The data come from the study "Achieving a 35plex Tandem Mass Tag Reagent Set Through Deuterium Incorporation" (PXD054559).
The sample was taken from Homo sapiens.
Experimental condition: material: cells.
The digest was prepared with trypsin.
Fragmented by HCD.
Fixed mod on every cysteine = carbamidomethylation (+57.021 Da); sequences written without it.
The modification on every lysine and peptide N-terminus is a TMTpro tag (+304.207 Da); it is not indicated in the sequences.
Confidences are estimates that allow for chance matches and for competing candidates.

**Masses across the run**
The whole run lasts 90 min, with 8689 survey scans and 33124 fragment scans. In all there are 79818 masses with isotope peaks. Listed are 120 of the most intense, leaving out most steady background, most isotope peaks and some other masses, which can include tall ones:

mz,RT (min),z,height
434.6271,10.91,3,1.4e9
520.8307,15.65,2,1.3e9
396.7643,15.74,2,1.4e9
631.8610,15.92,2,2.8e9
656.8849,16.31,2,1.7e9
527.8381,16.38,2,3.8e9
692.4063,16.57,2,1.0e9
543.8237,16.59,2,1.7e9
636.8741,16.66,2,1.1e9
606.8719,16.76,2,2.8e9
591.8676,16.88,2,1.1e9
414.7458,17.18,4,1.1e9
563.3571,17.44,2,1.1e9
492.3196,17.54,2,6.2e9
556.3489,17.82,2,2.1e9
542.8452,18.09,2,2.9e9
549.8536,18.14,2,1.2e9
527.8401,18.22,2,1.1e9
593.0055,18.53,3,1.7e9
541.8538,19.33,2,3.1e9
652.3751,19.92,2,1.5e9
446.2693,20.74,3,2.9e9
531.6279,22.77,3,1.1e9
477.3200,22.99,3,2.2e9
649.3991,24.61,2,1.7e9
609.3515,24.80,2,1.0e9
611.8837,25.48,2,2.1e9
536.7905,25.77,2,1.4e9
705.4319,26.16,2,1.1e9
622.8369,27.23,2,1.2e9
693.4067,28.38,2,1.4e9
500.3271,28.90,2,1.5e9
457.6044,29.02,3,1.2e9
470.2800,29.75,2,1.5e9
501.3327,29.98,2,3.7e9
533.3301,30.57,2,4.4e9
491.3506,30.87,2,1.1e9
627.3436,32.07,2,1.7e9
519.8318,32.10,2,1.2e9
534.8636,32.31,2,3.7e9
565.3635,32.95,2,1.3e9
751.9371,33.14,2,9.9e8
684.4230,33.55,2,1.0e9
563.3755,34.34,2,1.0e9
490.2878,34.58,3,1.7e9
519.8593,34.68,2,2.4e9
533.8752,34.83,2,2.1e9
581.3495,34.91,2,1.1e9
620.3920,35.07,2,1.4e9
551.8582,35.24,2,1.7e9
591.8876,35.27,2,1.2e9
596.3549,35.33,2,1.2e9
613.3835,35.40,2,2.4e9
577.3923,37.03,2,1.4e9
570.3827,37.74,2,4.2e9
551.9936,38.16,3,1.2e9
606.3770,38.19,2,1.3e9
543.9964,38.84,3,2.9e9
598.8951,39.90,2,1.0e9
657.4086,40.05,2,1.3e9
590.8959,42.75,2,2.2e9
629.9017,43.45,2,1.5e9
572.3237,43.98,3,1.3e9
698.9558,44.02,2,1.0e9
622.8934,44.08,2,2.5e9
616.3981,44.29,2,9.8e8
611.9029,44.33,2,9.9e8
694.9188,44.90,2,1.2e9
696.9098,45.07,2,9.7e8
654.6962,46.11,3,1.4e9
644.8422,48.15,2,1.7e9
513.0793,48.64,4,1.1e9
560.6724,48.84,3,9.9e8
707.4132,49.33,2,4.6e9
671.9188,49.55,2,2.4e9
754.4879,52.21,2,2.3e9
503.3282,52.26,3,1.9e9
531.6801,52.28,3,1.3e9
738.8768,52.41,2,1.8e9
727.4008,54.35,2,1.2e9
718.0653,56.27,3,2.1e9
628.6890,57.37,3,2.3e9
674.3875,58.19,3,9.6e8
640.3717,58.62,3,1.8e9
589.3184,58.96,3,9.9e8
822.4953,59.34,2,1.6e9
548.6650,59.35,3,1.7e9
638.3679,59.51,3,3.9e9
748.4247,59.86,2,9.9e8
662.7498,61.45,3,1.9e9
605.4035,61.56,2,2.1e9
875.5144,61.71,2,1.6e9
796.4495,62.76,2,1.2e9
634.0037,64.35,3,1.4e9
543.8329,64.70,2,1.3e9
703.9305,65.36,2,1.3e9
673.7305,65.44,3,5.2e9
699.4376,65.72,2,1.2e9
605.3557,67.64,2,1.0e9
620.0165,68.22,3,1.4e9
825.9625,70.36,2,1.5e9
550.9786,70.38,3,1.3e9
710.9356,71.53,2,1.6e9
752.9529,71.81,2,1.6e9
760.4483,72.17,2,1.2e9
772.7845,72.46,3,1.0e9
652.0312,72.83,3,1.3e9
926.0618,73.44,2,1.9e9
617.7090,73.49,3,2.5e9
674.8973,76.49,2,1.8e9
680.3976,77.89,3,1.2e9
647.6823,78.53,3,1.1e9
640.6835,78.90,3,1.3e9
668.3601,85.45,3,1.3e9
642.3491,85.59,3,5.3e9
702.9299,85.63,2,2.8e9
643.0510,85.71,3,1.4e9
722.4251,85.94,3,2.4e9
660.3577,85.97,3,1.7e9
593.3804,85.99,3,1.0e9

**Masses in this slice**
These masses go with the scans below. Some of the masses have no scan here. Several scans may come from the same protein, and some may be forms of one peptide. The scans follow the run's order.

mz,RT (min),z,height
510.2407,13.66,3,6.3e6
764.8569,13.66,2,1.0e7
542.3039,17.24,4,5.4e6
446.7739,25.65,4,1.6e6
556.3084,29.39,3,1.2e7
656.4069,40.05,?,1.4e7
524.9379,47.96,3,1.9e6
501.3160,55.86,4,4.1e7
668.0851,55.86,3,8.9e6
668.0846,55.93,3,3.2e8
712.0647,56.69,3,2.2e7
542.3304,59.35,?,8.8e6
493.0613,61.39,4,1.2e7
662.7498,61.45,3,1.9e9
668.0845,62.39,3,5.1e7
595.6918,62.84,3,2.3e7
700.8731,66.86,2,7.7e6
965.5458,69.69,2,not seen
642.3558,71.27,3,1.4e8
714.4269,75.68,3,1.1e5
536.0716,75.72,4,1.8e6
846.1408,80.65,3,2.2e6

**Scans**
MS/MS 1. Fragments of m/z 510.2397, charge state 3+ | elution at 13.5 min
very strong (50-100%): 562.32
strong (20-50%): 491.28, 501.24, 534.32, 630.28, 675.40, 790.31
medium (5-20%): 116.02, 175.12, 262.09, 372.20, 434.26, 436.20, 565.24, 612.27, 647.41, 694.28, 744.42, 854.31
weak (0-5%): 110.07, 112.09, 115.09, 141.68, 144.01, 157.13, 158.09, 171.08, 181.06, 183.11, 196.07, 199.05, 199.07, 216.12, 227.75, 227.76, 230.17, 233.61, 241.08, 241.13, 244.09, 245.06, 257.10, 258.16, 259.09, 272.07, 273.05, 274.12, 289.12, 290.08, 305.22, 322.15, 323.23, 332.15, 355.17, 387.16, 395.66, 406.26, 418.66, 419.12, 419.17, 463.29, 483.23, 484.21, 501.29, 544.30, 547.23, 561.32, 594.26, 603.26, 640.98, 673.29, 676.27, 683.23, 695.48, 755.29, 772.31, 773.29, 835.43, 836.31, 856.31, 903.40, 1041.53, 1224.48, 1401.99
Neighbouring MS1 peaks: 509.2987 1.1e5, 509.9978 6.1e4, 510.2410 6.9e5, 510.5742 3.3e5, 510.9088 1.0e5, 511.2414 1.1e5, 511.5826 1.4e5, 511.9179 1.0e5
Matched peaks:
175.12 y(1)
322.15 y(2)
436.20 y(3)
565.24 y(4)
694.28 y(5)
854.31 y(6)
434.26 b(1)
491.28 b(2)
562.32 b(3)
675.40 b(4)
835.43 b(5)
158.09 y(1)-17
258.16 y(2)-64
372.20 y(3)-64
419.17 y(3)-17
501.24 y(4)-64
547.23 y(4)-18
274.12 y(4)-18(2+)
630.28 y(5)-64
676.27 y(5)-18
790.31 y(6)-64
836.31 y(6)-18
418.66 y(6)-18(2+)
903.40 y(7)-64
544.30 b(3)-18
406.26 a(1)
463.29 a(2)
534.32 a(3)
647.41 a(4)
241.08 int(EE-18)
244.09 int(EN)
259.09 int(EE)
262.09 int(NM[Oxidation])
272.07 int(CE-18)
290.08 int(CE)
419.12 int(CEE)
112.09 immonium R-17
305.22 cleaved tag
Call: EGALCEENM[Oxidation]R (prob. 99%)

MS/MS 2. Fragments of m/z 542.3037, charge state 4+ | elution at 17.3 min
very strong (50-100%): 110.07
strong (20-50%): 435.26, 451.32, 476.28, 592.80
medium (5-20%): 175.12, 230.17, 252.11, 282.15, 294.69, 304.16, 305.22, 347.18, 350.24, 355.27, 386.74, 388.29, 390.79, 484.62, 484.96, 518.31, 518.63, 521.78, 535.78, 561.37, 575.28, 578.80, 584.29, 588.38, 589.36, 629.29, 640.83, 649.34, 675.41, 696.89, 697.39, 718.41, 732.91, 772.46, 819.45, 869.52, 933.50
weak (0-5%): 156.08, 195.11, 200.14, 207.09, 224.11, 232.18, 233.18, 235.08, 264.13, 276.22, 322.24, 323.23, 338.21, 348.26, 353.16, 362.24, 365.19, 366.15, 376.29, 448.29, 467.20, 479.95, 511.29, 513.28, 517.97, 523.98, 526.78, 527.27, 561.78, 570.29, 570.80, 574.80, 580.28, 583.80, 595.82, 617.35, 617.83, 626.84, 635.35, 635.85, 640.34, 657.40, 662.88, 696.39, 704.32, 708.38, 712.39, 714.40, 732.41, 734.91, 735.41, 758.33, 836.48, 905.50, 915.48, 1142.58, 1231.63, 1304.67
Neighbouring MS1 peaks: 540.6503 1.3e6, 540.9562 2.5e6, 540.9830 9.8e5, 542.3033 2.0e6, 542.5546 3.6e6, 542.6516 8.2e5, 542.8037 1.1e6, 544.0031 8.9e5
Matched peaks:
451.32 y(1)
588.38 y(2)
294.69 y(2)(2+)
675.41 y(3)
338.21 y(3)(2+)
772.46 y(4)
386.74 y(4)(2+)
869.52 y(5)
435.26 y(5)(2+)
362.24 b(1)
476.28 b(2)
589.36 b(3)
718.41 b(4)
819.45 b(5)
933.50 b(6)
535.78 b(7)(2+)
592.80 b(8)(2+)
649.34 b(9)(2+)
657.40 y(3)-18
915.48 b(6)-18
526.78 b(7)-18(2+)
527.27 b(7)-17(2+)
583.80 b(8)-18(2+)
584.29 b(8)-17(2+)
640.34 b(9)-18(2+)
640.83 b(9)-17(2+)
448.29 a(2)
561.37 a(3)
905.50 a(6)
195.11 int(PP)
224.11 int(NH-28)
252.11 int(NH)
264.13 int(PPS-18)
282.15 int(PPS)
353.16 int(TNH)
365.19 int(HNL)
366.15 int(NHN)
467.20 int(TNHN)
110.07 immonium H
305.22 cleaved tag
Call: GNIETNHNLPPSHK (prob. 99%)

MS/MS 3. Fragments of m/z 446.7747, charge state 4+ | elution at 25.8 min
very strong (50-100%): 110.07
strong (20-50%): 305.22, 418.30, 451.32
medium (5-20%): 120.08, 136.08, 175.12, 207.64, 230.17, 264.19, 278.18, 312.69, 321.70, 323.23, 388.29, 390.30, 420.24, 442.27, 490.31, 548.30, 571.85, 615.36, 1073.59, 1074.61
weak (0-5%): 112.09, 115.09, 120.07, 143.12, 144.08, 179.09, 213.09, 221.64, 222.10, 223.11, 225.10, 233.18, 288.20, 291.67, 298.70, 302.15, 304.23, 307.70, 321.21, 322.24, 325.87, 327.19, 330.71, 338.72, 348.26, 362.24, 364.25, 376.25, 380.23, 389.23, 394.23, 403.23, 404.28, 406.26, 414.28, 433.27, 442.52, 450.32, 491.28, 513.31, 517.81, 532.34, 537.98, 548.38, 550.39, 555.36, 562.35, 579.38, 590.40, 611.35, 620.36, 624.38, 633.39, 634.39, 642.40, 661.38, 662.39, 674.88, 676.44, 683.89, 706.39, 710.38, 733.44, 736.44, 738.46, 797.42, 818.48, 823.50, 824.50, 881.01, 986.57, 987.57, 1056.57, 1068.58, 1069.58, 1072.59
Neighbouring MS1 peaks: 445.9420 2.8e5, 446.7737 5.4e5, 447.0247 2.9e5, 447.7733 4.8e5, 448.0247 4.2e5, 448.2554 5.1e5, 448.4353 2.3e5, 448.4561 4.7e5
Matched peaks:
451.32 y(1)
490.31 y(6)(2+)
571.85 y(7)(2+)
615.36 y(8)(2+)
683.89 y(9)(2+)
418.30 b(1)
555.36 b(2)
278.18 b(2)(2+)
642.40 b(3)
321.70 b(3)(2+)
403.23 b(4)(2+)
590.40 y(2)-17
674.88 y(9)-18(2+)
624.38 b(3)-18
312.69 b(3)-18(2+)
394.23 b(4)-18(2+)
390.30 a(1)
442.27 prec-18(4+)
442.52 prec-17(4+)
225.10 int(HS)
110.07 immonium H
112.09 immonium R-17
136.08 immonium Y
305.22 cleaved tag
Call: LHSYATSIRK (prob. 90%)

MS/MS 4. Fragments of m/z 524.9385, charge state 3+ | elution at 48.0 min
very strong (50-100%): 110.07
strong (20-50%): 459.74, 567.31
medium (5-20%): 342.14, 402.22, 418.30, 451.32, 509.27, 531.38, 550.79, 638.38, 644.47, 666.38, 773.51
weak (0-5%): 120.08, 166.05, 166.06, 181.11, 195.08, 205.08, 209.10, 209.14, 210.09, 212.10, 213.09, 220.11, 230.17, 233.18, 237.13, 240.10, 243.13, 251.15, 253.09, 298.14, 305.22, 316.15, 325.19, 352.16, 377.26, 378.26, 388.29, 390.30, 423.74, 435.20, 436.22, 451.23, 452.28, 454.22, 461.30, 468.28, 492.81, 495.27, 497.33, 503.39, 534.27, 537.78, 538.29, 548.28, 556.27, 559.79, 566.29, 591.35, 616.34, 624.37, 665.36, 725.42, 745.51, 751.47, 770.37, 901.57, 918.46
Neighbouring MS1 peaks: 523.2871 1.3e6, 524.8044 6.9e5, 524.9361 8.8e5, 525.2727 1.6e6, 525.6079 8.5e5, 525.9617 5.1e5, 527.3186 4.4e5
Matched peaks:
205.08 y(2)
342.14 y(3)
556.27 y(5)
770.37 y(7)
454.22 y(8)(2+)
452.28 b(1)
567.31 b(2)
666.38 b(3)
402.22 b(4)(2+)
918.46 b(5)
459.74 b(5)(2+)
509.27 b(6)(2+)
559.79 b(7)(2+)
616.34 b(8)(2+)
550.79 b(7)-18(2+)
638.38 a(3)
181.11 int(HA-28)
209.10 int(HA)
209.14 int(VH-28)
237.13 int(VH)
251.15 int(LH)
253.09 int(HD)
298.14 int(DVT-18)
316.15 int(DVT)
451.23 int(VHDV)
110.07 immonium H
120.08 immonium F
305.22 cleaved tag
Call: FDVHDVTLHAD (prob. 99%)

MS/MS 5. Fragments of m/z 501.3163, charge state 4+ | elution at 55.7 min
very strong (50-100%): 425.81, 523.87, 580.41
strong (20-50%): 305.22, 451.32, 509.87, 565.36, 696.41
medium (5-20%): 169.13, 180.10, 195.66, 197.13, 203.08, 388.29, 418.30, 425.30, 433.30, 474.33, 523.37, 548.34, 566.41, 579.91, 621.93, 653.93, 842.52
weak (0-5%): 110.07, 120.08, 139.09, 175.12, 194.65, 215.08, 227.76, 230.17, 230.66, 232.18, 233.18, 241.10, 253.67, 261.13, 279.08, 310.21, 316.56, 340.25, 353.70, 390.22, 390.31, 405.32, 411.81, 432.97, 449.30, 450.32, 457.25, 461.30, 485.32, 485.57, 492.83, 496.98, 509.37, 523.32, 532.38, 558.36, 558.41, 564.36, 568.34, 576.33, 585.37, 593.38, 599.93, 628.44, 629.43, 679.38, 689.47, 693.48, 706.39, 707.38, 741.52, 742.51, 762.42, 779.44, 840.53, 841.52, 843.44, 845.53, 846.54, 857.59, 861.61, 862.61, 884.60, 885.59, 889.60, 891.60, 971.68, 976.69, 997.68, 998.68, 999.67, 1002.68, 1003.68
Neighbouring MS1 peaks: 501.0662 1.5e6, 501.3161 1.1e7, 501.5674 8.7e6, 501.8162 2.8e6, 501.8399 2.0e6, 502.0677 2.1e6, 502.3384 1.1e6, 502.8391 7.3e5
Matched peaks:
451.32 y(1)
565.36 y(2)
696.41 y(3)
843.44 y(4)
418.30 b(1)
425.81 b(2)(2+)
474.33 b(3)(2+)
523.87 b(4)(2+)
580.41 b(5)(2+)
653.93 b(6)(2+)
548.34 y(2)-17
679.38 y(3)-17
779.44 y(4)-64
390.31 a(1)
485.32 prec-64(4+)
169.13 int(PV-28)
197.13 int(PV)
261.13 int(LM[Oxidation])
279.08 int(M[Oxidation]M)
310.21 int(PVL)
457.25 int(PVLM[Oxidation])
629.43 int(KPV)
742.51 int(KPVL)
305.22 cleaved tag
485.57 prec-64(4+)+i
Call: IKPVLM[Oxidation]MNK (prob. 99%)

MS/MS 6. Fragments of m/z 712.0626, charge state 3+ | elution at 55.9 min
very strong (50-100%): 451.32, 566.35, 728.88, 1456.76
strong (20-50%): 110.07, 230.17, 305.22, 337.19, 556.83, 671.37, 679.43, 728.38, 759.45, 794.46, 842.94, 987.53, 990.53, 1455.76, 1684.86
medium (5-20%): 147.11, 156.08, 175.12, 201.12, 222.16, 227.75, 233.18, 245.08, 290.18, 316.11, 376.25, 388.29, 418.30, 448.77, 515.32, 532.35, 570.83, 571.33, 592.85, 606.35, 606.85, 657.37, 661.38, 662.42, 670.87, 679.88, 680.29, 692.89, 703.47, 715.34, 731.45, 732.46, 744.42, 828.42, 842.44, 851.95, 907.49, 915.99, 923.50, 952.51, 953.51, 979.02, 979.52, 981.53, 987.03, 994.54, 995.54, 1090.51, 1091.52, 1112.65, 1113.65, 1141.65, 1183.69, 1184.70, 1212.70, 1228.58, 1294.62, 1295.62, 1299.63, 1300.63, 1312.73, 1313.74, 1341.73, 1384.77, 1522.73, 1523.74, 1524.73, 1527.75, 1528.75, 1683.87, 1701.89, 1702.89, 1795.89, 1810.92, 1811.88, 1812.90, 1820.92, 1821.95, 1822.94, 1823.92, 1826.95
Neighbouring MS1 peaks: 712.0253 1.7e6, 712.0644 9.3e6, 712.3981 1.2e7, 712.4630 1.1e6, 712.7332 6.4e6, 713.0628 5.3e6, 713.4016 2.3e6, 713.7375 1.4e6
Matched peaks:
451.32 y(1)
566.35 y(2)
679.43 y(3)
794.46 y(4)
923.50 y(5)
994.54 y(6)
376.25 b(1)
532.35 b(2)
570.83 b(8)(2+)
606.35 b(9)(2+)
670.87 b(10)(2+)
1455.76 b(11)
728.38 b(11)(2+)
1683.87 b(13)
842.44 b(13)(2+)
515.32 b(2)-17
759.45 b(4)-17
953.51 b(6)-17
305.22 cleaved tag
995.54 y(6)+i
Call: ARPFPD[Dehydrated]GLAEDIDK (prob. 85%)

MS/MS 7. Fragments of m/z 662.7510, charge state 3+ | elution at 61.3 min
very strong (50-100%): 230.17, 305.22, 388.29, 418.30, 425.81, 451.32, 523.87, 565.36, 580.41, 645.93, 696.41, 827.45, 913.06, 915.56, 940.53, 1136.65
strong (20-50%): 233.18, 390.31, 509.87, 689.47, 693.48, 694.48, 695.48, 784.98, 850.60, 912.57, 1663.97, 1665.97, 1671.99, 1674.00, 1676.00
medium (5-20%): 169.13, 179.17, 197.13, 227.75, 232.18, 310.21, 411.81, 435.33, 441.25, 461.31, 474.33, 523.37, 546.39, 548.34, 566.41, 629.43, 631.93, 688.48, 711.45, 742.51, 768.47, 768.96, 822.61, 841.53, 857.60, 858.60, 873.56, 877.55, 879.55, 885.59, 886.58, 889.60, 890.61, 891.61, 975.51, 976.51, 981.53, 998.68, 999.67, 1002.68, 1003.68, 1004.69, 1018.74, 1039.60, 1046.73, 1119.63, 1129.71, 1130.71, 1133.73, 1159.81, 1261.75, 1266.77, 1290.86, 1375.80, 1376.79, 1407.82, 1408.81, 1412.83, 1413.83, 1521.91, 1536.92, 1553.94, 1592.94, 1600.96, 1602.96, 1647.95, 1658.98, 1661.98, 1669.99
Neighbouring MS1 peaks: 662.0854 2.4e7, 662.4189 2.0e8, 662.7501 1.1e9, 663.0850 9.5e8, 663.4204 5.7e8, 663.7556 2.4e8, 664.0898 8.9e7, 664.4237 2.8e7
Relative to scan 5, this peptide measures about 16.00 Da lighter. Shared peaks include scan 5's b(1), b(2)(2+), b(3)(2+), b(4)(2+), b(5)(2+), y(1), y(2) and y(3). Moved by the same mass, divided by the ion's charge: scan 5's b(6)(2+) to 645.93, y(4) to 827.45.
Matched peaks:
451.32 y(1)
565.36 y(2)
696.41 y(3)
827.45 y(4)
940.53 y(5)
1039.60 y(6)
1136.65 y(7)
784.98 y(8)(2+)
418.30 b(1)
850.60 b(2)
425.81 b(2)(2+)
474.33 b(3)(2+)
1046.73 b(4)
523.87 b(4)(2+)
1159.81 b(5)
580.41 b(5)(2+)
1290.86 b(6)
645.93 b(6)(2+)
711.45 b(7)(2+)
768.47 b(8)(2+)
548.34 y(2)-17
1119.63 y(7)-17
390.31 a(1)
822.61 a(2)
1018.74 a(4)
169.13 int(PV-28)
197.13 int(PV)
310.21 int(PVL)
441.25 int(PVLM)
629.43 int(KPV)
742.51 int(KPVL)
305.22 cleaved tag
Call: IKPVLMMNK (prob. 99%)

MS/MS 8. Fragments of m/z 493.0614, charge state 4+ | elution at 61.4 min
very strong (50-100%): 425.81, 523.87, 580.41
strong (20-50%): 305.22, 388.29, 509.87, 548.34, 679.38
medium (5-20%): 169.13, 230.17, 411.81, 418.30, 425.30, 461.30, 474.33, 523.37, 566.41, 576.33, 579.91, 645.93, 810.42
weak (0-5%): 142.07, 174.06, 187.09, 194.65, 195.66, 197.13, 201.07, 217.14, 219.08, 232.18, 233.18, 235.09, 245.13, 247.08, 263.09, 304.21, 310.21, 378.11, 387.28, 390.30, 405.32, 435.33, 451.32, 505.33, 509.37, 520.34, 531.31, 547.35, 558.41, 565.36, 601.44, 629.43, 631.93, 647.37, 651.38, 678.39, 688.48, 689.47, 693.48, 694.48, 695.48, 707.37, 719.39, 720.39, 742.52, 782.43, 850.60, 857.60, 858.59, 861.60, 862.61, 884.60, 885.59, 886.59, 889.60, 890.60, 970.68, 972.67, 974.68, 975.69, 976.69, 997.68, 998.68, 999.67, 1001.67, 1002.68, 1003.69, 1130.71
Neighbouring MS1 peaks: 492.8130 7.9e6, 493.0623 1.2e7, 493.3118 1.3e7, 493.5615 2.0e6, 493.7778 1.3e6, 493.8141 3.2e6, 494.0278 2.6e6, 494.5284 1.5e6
Against scan 7, the neutral mass is about 17.01 Da lighter. Shared peaks include that scan's b(1), b(2), b(2)(2+), b(3)(2+), b(4)(2+), b(5)(2+), b(6)(2+) and y(1). Shifted by that mass: that scan's y(2) to 548.34, y(3) to 679.38, y(4) to 810.42.
Matched peaks:
451.32 y(1)
548.34 y(2)
679.38 y(3)
810.42 y(4)
418.30 b(1)
850.60 b(2)
425.81 b(2)(2+)
474.33 b(3)(2+)
523.87 b(4)(2+)
580.41 b(5)(2+)
645.93 b(6)(2+)
531.31 y(2)-17
390.30 a(1)
169.13 int(PV-28)
197.13 int(PV)
217.14 int(LM-28)
235.09 int(MM-28)
245.13 int(LM)
263.09 int(MM)
310.21 int(PVL)
629.43 int(KPV)
742.52 int(KPVL)
305.22 cleaved tag
Call: IKPVLMMN[Ammonia-loss]K (prob. 70%)

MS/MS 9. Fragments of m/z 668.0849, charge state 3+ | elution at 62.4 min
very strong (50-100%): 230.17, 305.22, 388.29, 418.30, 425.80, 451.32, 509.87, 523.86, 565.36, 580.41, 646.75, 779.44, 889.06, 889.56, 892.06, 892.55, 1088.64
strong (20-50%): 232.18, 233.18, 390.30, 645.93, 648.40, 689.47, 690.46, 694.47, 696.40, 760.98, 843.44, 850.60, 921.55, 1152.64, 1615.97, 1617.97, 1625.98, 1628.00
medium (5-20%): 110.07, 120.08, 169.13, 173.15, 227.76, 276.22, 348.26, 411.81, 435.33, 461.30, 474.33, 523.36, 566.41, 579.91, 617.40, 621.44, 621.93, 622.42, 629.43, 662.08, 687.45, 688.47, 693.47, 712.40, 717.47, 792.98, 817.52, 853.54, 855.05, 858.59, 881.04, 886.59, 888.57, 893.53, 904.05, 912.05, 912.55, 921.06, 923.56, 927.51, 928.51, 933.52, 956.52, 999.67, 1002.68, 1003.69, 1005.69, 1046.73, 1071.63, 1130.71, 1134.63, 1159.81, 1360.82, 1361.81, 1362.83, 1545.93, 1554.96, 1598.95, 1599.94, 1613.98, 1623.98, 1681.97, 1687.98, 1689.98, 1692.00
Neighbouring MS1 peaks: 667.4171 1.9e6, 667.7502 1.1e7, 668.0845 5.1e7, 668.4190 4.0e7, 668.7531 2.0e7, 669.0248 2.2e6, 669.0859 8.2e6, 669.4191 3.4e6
Same neutral mass as scan 5, at another charge, but 7 min later. A modification may sit on another residue here, which would move the fragments between the two sites. The peaks in common include that scan's b(1), b(2)(2+), b(3)(2+), b(4)(2+), b(5)(2+), y(1), y(2) and y(4).
Matched peaks:
451.32 y(1)
565.36 y(2)
712.40 y(3)
843.44 y(4)
956.52 y(5)
1152.64 y(7)
792.98 y(8)(2+)
418.30 b(1)
850.60 b(2)
425.80 b(2)(2+)
474.33 b(3)(2+)
1046.73 b(4)
523.86 b(4)(2+)
1159.81 b(5)
580.41 b(5)(2+)
645.93 b(6)(2+)
648.40 y(3)-64
779.44 y(4)-64
1088.64 y(7)-64
760.98 y(8)-64(2+)
390.30 a(1)
646.75 prec-64(3+)
662.08 prec-18(3+)
629.43 int(KPV)
305.22 cleaved tag
Call: IKPVLMM[Oxidation]NK (prob. 95%) / IKPVLM[Oxidation]MNK (prob. 5%)

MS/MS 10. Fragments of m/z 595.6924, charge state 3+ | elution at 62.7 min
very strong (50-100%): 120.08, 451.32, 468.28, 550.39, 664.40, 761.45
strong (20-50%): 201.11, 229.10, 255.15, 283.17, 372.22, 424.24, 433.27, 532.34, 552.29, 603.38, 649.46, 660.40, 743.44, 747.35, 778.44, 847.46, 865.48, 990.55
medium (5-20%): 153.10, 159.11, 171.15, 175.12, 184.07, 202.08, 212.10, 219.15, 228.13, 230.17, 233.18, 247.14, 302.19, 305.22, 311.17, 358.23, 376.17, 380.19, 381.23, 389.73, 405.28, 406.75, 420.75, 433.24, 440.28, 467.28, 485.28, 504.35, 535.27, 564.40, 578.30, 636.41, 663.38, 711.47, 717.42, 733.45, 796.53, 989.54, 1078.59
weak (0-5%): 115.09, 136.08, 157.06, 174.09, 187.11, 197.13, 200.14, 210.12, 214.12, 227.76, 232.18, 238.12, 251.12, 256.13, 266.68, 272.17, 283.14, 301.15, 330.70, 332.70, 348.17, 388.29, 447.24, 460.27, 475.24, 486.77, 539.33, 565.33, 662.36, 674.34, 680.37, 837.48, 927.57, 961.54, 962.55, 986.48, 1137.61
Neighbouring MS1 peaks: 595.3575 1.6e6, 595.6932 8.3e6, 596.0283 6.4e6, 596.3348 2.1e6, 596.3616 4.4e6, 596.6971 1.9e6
Matched peaks:
451.32 y(1)
550.39 y(2)
649.46 y(3)
796.53 y(4)
927.57 y(5)
433.27 b(1)
532.34 b(2)
603.38 b(3)
660.40 b(4)
761.45 b(5)
989.54 b(7)
743.44 b(5)-18
405.28 a(1)
504.35 a(2)
733.45 a(5)
961.54 a(7)
228.13 int(VAG)
238.12 int(GTP-18)
256.13 int(GTP)
376.17 int(PMF)
475.24 int(PMFV)
120.08 immonium F
305.22 cleaved tag
962.55 a(7)+i
990.55 b(7)+i
Call: QVAGTPMFVVK (prob. 99%)

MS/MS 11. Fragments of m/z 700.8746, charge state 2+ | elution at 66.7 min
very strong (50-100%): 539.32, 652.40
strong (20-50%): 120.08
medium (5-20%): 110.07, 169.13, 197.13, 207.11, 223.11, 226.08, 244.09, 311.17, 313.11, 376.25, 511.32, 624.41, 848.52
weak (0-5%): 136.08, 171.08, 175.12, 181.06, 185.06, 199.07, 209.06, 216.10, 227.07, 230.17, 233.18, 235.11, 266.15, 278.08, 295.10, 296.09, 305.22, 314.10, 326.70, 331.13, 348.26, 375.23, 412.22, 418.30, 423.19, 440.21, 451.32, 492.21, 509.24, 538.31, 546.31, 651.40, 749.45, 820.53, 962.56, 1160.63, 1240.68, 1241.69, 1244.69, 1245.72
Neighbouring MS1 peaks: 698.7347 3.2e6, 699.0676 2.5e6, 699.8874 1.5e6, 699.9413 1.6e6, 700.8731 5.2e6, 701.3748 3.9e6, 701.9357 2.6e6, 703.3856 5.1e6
Matched peaks:
223.11 y(2)
376.25 b(1)
539.32 b(2)
652.40 b(3)
749.45 b(4)
848.52 b(5)
962.56 b(6)
1160.63 b(8)-18
348.26 a(1)
511.32 a(2)
624.41 a(3)
820.53 a(5)
169.13 int(PV-28)
197.13 int(PV)
207.11 int(SF-28)
216.10 int(NE-28)
226.08 int(NE-18)
235.11 int(SF)
244.09 int(NE)
311.17 int(PVN)
313.11 int(NES-18)
331.13 int(NES)
440.21 int(PVNE)
120.08 immonium F
136.08 immonium Y
305.22 cleaved tag
Call: AYLPVNESFG (prob. 99%)

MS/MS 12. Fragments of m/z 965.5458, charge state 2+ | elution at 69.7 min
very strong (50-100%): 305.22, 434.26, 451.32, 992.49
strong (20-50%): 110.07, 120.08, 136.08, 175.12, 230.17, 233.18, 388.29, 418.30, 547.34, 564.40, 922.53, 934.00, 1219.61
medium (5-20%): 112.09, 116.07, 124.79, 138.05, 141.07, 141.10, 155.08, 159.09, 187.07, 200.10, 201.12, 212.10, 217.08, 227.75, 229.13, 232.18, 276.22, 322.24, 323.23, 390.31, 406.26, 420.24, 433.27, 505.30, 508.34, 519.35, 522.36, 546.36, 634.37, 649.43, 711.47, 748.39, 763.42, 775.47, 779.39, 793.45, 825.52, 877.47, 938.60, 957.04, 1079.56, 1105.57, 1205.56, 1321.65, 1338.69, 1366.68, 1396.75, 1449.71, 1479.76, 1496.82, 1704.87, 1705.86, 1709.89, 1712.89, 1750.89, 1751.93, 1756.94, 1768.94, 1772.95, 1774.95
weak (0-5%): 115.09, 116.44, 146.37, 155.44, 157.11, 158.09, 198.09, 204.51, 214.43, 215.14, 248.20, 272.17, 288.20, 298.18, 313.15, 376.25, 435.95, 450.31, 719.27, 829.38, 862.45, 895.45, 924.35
Matched peaks:
451.32 y(1)
564.40 y(2)
711.47 y(3)
825.52 y(4)
938.60 y(5)
1496.82 y(10)
434.26 b(1)
547.34 b(2)
634.37 b(3)
763.42 b(4)
877.47 b(5)
992.49 b(6)
1105.57 b(7)
1219.61 b(8)
1366.68 b(9)
1479.76 b(10)
406.26 a(1)
519.35 a(2)
1338.69 a(9)
957.04 prec-17(2+)
120.08 immonium F
305.22 cleaved tag
Call: ELSENDLNFIK (prob. 99%)

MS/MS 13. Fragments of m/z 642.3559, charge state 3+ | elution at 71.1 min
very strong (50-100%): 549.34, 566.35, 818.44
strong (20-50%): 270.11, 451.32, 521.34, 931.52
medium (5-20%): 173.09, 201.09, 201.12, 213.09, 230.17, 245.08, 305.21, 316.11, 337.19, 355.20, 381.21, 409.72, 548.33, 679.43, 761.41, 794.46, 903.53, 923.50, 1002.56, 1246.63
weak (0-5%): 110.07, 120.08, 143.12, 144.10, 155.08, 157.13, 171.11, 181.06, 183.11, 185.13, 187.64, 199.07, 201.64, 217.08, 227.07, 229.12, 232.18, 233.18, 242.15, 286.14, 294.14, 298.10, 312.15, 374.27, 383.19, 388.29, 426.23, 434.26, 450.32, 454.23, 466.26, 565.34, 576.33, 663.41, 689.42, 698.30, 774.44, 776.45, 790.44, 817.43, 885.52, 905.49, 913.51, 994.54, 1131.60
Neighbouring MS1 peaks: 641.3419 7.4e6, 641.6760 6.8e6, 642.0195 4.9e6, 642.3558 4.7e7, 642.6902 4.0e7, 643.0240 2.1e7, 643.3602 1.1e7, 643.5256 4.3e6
Relative to scan 6, the neutral mass is about 209.12 Da lighter. Recurring here: that scan's y(1), y(2), y(3), y(4), y(5) and y(6). Moved by the same mass: that scan's b(11) to 1246.63 (b(9) here).
Matched peaks:
451.32 y(1)
566.35 y(2)
679.43 y(3)
794.46 y(4)
923.50 y(5)
994.54 y(6)
549.34 b(2)
761.41 b(4)
818.44 b(5)
931.52 b(6)
1002.56 b(7)
1131.60 b(8)
1246.63 b(9)
548.33 y(2)-18
776.45 y(4)-18
905.49 y(5)-18
913.51 b(6)-18
374.27 a(1)
521.34 a(2)
790.44 a(5)
903.53 a(6)
143.12 int(GL-28)
157.13 int(LA-28)
171.11 int(GL)
173.09 int(AE-28)
185.13 int(LA)
201.09 int(AE)
201.12 int(DI-28)
213.09 int(PD)
217.08 int(ED-28)
227.07 int(ED-18)
229.12 int(DI)
242.15 int(GLA)
245.08 int(ED)
270.11 int(PDG)
286.14 int(DGL)
298.10 int(AED-18)
316.11 int(AED)
383.19 int(PDGL)
454.23 int(PDGLA)
120.08 immonium F
305.21 cleaved tag
Call: PFPDGLAEDIDK (prob. 99%)

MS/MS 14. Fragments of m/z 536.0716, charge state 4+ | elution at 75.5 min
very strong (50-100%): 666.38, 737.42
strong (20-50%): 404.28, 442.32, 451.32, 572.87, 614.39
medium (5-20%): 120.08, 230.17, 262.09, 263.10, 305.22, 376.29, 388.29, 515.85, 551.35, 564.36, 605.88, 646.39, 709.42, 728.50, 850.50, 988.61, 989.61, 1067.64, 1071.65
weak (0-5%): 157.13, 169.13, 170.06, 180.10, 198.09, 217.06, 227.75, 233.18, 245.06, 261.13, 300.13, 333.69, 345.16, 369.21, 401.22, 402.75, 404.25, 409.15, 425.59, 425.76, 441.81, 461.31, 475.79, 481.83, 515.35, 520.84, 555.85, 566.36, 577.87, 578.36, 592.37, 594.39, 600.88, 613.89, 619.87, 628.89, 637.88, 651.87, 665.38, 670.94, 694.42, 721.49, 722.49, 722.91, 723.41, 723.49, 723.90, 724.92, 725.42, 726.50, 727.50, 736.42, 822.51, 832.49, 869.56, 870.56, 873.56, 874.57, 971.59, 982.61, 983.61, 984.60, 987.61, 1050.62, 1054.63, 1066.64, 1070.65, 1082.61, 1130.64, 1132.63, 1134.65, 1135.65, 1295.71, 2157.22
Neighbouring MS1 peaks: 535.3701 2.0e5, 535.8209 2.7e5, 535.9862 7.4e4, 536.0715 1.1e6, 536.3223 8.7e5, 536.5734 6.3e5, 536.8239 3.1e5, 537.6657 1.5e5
Matched peaks:
451.32 y(1)
442.32 y(2)(2+)
515.85 y(3)(2+)
572.87 y(4)(2+)
646.39 y(5)(2+)
404.28 b(1)
551.35 b(2)
666.38 b(3)
737.42 b(4)
850.50 b(5)
564.36 y(4)-17(2+)
614.39 y(5)-64(2+)
637.88 y(5)-17(2+)
694.42 y(6)-17(2+)
832.49 b(5)-18
376.29 a(1)
709.42 a(4)
822.51 a(5)
261.13 int(IM[Oxidation])
262.09 int(M[Oxidation]N)
263.10 int(FD)
409.15 int(M[Oxidation]NF)
120.08 immonium F
305.22 cleaved tag
Call: VFDAIM[Oxidation]NFKK (prob. 99%)

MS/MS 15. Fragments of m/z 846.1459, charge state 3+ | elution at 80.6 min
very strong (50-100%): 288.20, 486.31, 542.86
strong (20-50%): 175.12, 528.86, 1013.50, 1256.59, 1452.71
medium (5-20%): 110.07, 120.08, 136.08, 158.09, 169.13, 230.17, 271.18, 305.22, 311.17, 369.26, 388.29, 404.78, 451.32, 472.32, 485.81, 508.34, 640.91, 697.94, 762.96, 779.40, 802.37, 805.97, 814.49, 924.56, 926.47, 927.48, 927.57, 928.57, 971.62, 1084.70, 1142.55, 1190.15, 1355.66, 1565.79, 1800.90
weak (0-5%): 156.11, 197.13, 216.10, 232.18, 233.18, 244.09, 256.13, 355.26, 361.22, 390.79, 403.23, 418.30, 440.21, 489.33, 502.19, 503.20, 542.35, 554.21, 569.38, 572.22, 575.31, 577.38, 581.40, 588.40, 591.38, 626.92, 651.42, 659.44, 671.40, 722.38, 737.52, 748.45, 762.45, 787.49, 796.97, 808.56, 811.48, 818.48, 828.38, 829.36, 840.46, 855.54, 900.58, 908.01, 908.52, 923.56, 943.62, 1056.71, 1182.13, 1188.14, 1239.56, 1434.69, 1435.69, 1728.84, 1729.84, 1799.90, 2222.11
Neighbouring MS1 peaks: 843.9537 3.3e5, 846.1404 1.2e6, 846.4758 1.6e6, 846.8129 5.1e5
Matched peaks:
175.12 y(1)
288.20 y(2)
403.23 y(3)
575.31 y(5)
722.38 y(6)
779.40 y(7)
926.47 y(8)
1013.50 y(9)
1142.55 y(10)
1256.59 y(11)
1355.66 y(12)
1452.71 y(13)
1565.79 y(14)
1728.84 y(15)
1799.90 y(16)
737.52 b(1)
369.26 b(1)(2+)
808.56 b(2)
404.78 b(2)(2+)
971.62 b(3)
486.31 b(3)(2+)
1084.70 b(4)
542.86 b(4)(2+)
591.38 b(5)(2+)
640.91 b(6)(2+)
697.94 b(7)(2+)
762.45 b(8)(2+)
805.97 b(9)(2+)
908.01 b(11)(2+)
158.09 y(1)-17
271.18 y(2)-17
1239.56 y(11)-17
1434.69 y(13)-18
1435.69 y(13)-17
796.97 b(9)-18(2+)
943.62 a(3)
1056.71 a(4)
840.46 prec-17(3+)
169.13 int(PV-28)
197.13 int(PV)
216.10 int(NE-28)
244.09 int(NE)
311.17 int(PVN)
440.21 int(PVNE)
120.08 immonium F
136.08 immonium Y
305.22 cleaved tag
908.52 b(11)(2+)+i
1729.84 y(15)+i
1800.90 y(16)+i
Call: KAYLPVNESFGFTADLR (prob. 99%)

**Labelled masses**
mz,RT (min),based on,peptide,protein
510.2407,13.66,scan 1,EGALCEENM[Oxidation]R,EEF2
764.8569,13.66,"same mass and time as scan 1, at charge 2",EGALCEENM[Oxidation]R,EEF2
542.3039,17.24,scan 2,GNIETNHNLPPSHK,IDH3G
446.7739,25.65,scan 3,LHSYATSIRK,IDH3G
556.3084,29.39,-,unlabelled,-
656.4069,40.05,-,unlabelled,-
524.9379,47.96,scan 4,FDVHDVTLHAD,EEF2
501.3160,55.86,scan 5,IKPVLM[Oxidation]MNK,EEF2
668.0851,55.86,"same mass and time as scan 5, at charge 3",IKPVLM[Oxidation]MNK,EEF2
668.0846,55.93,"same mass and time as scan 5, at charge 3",IKPVLM[Oxidation]MNK,EEF2
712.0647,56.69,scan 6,ARPFPD[Dehydrated]GLAEDIDK,EEF2
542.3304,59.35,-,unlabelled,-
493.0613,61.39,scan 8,IKPVLMMN[Ammonia-loss]K (uncertain),"EEF2, if the peptide is right"
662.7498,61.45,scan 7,IKPVLMMNK,EEF2
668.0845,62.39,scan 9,IKPVLMM[Oxidation]NK (site uncertain),EEF2
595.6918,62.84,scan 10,QVAGTPMFVVK,EEF2
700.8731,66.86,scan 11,AYLPVNESFG,EEF2
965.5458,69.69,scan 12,ELSENDLNFIK,EEF2
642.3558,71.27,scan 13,PFPDGLAEDIDK,EEF2
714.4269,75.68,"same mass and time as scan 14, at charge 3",VFDAIM[Oxidation]NFKK,EEF2
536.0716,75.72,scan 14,VFDAIM[Oxidation]NFKK,EEF2
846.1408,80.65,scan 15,KAYLPVNESFGFTADLR,EEF2

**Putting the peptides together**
- Scans 1, 4, 5, 6, 7, 9, 10, 11, 12, 13, 14 and 15: 10 peptides of Elongation factor 2 (EEF2, P13639). These scans cover residues 80-90, 151-159, 300-309, 606-619, 689-698, 702-712 and 775-801 of its 858 residues. Scan 8 may belong here too.
- Scans 2 and 3: 2 peptides of Isocitrate dehydrogenase [NAD] subunit gamma, mitochondrial (IDH3G, P51553). These scans cover residues 116-129 and 341-350 of its 393 residues.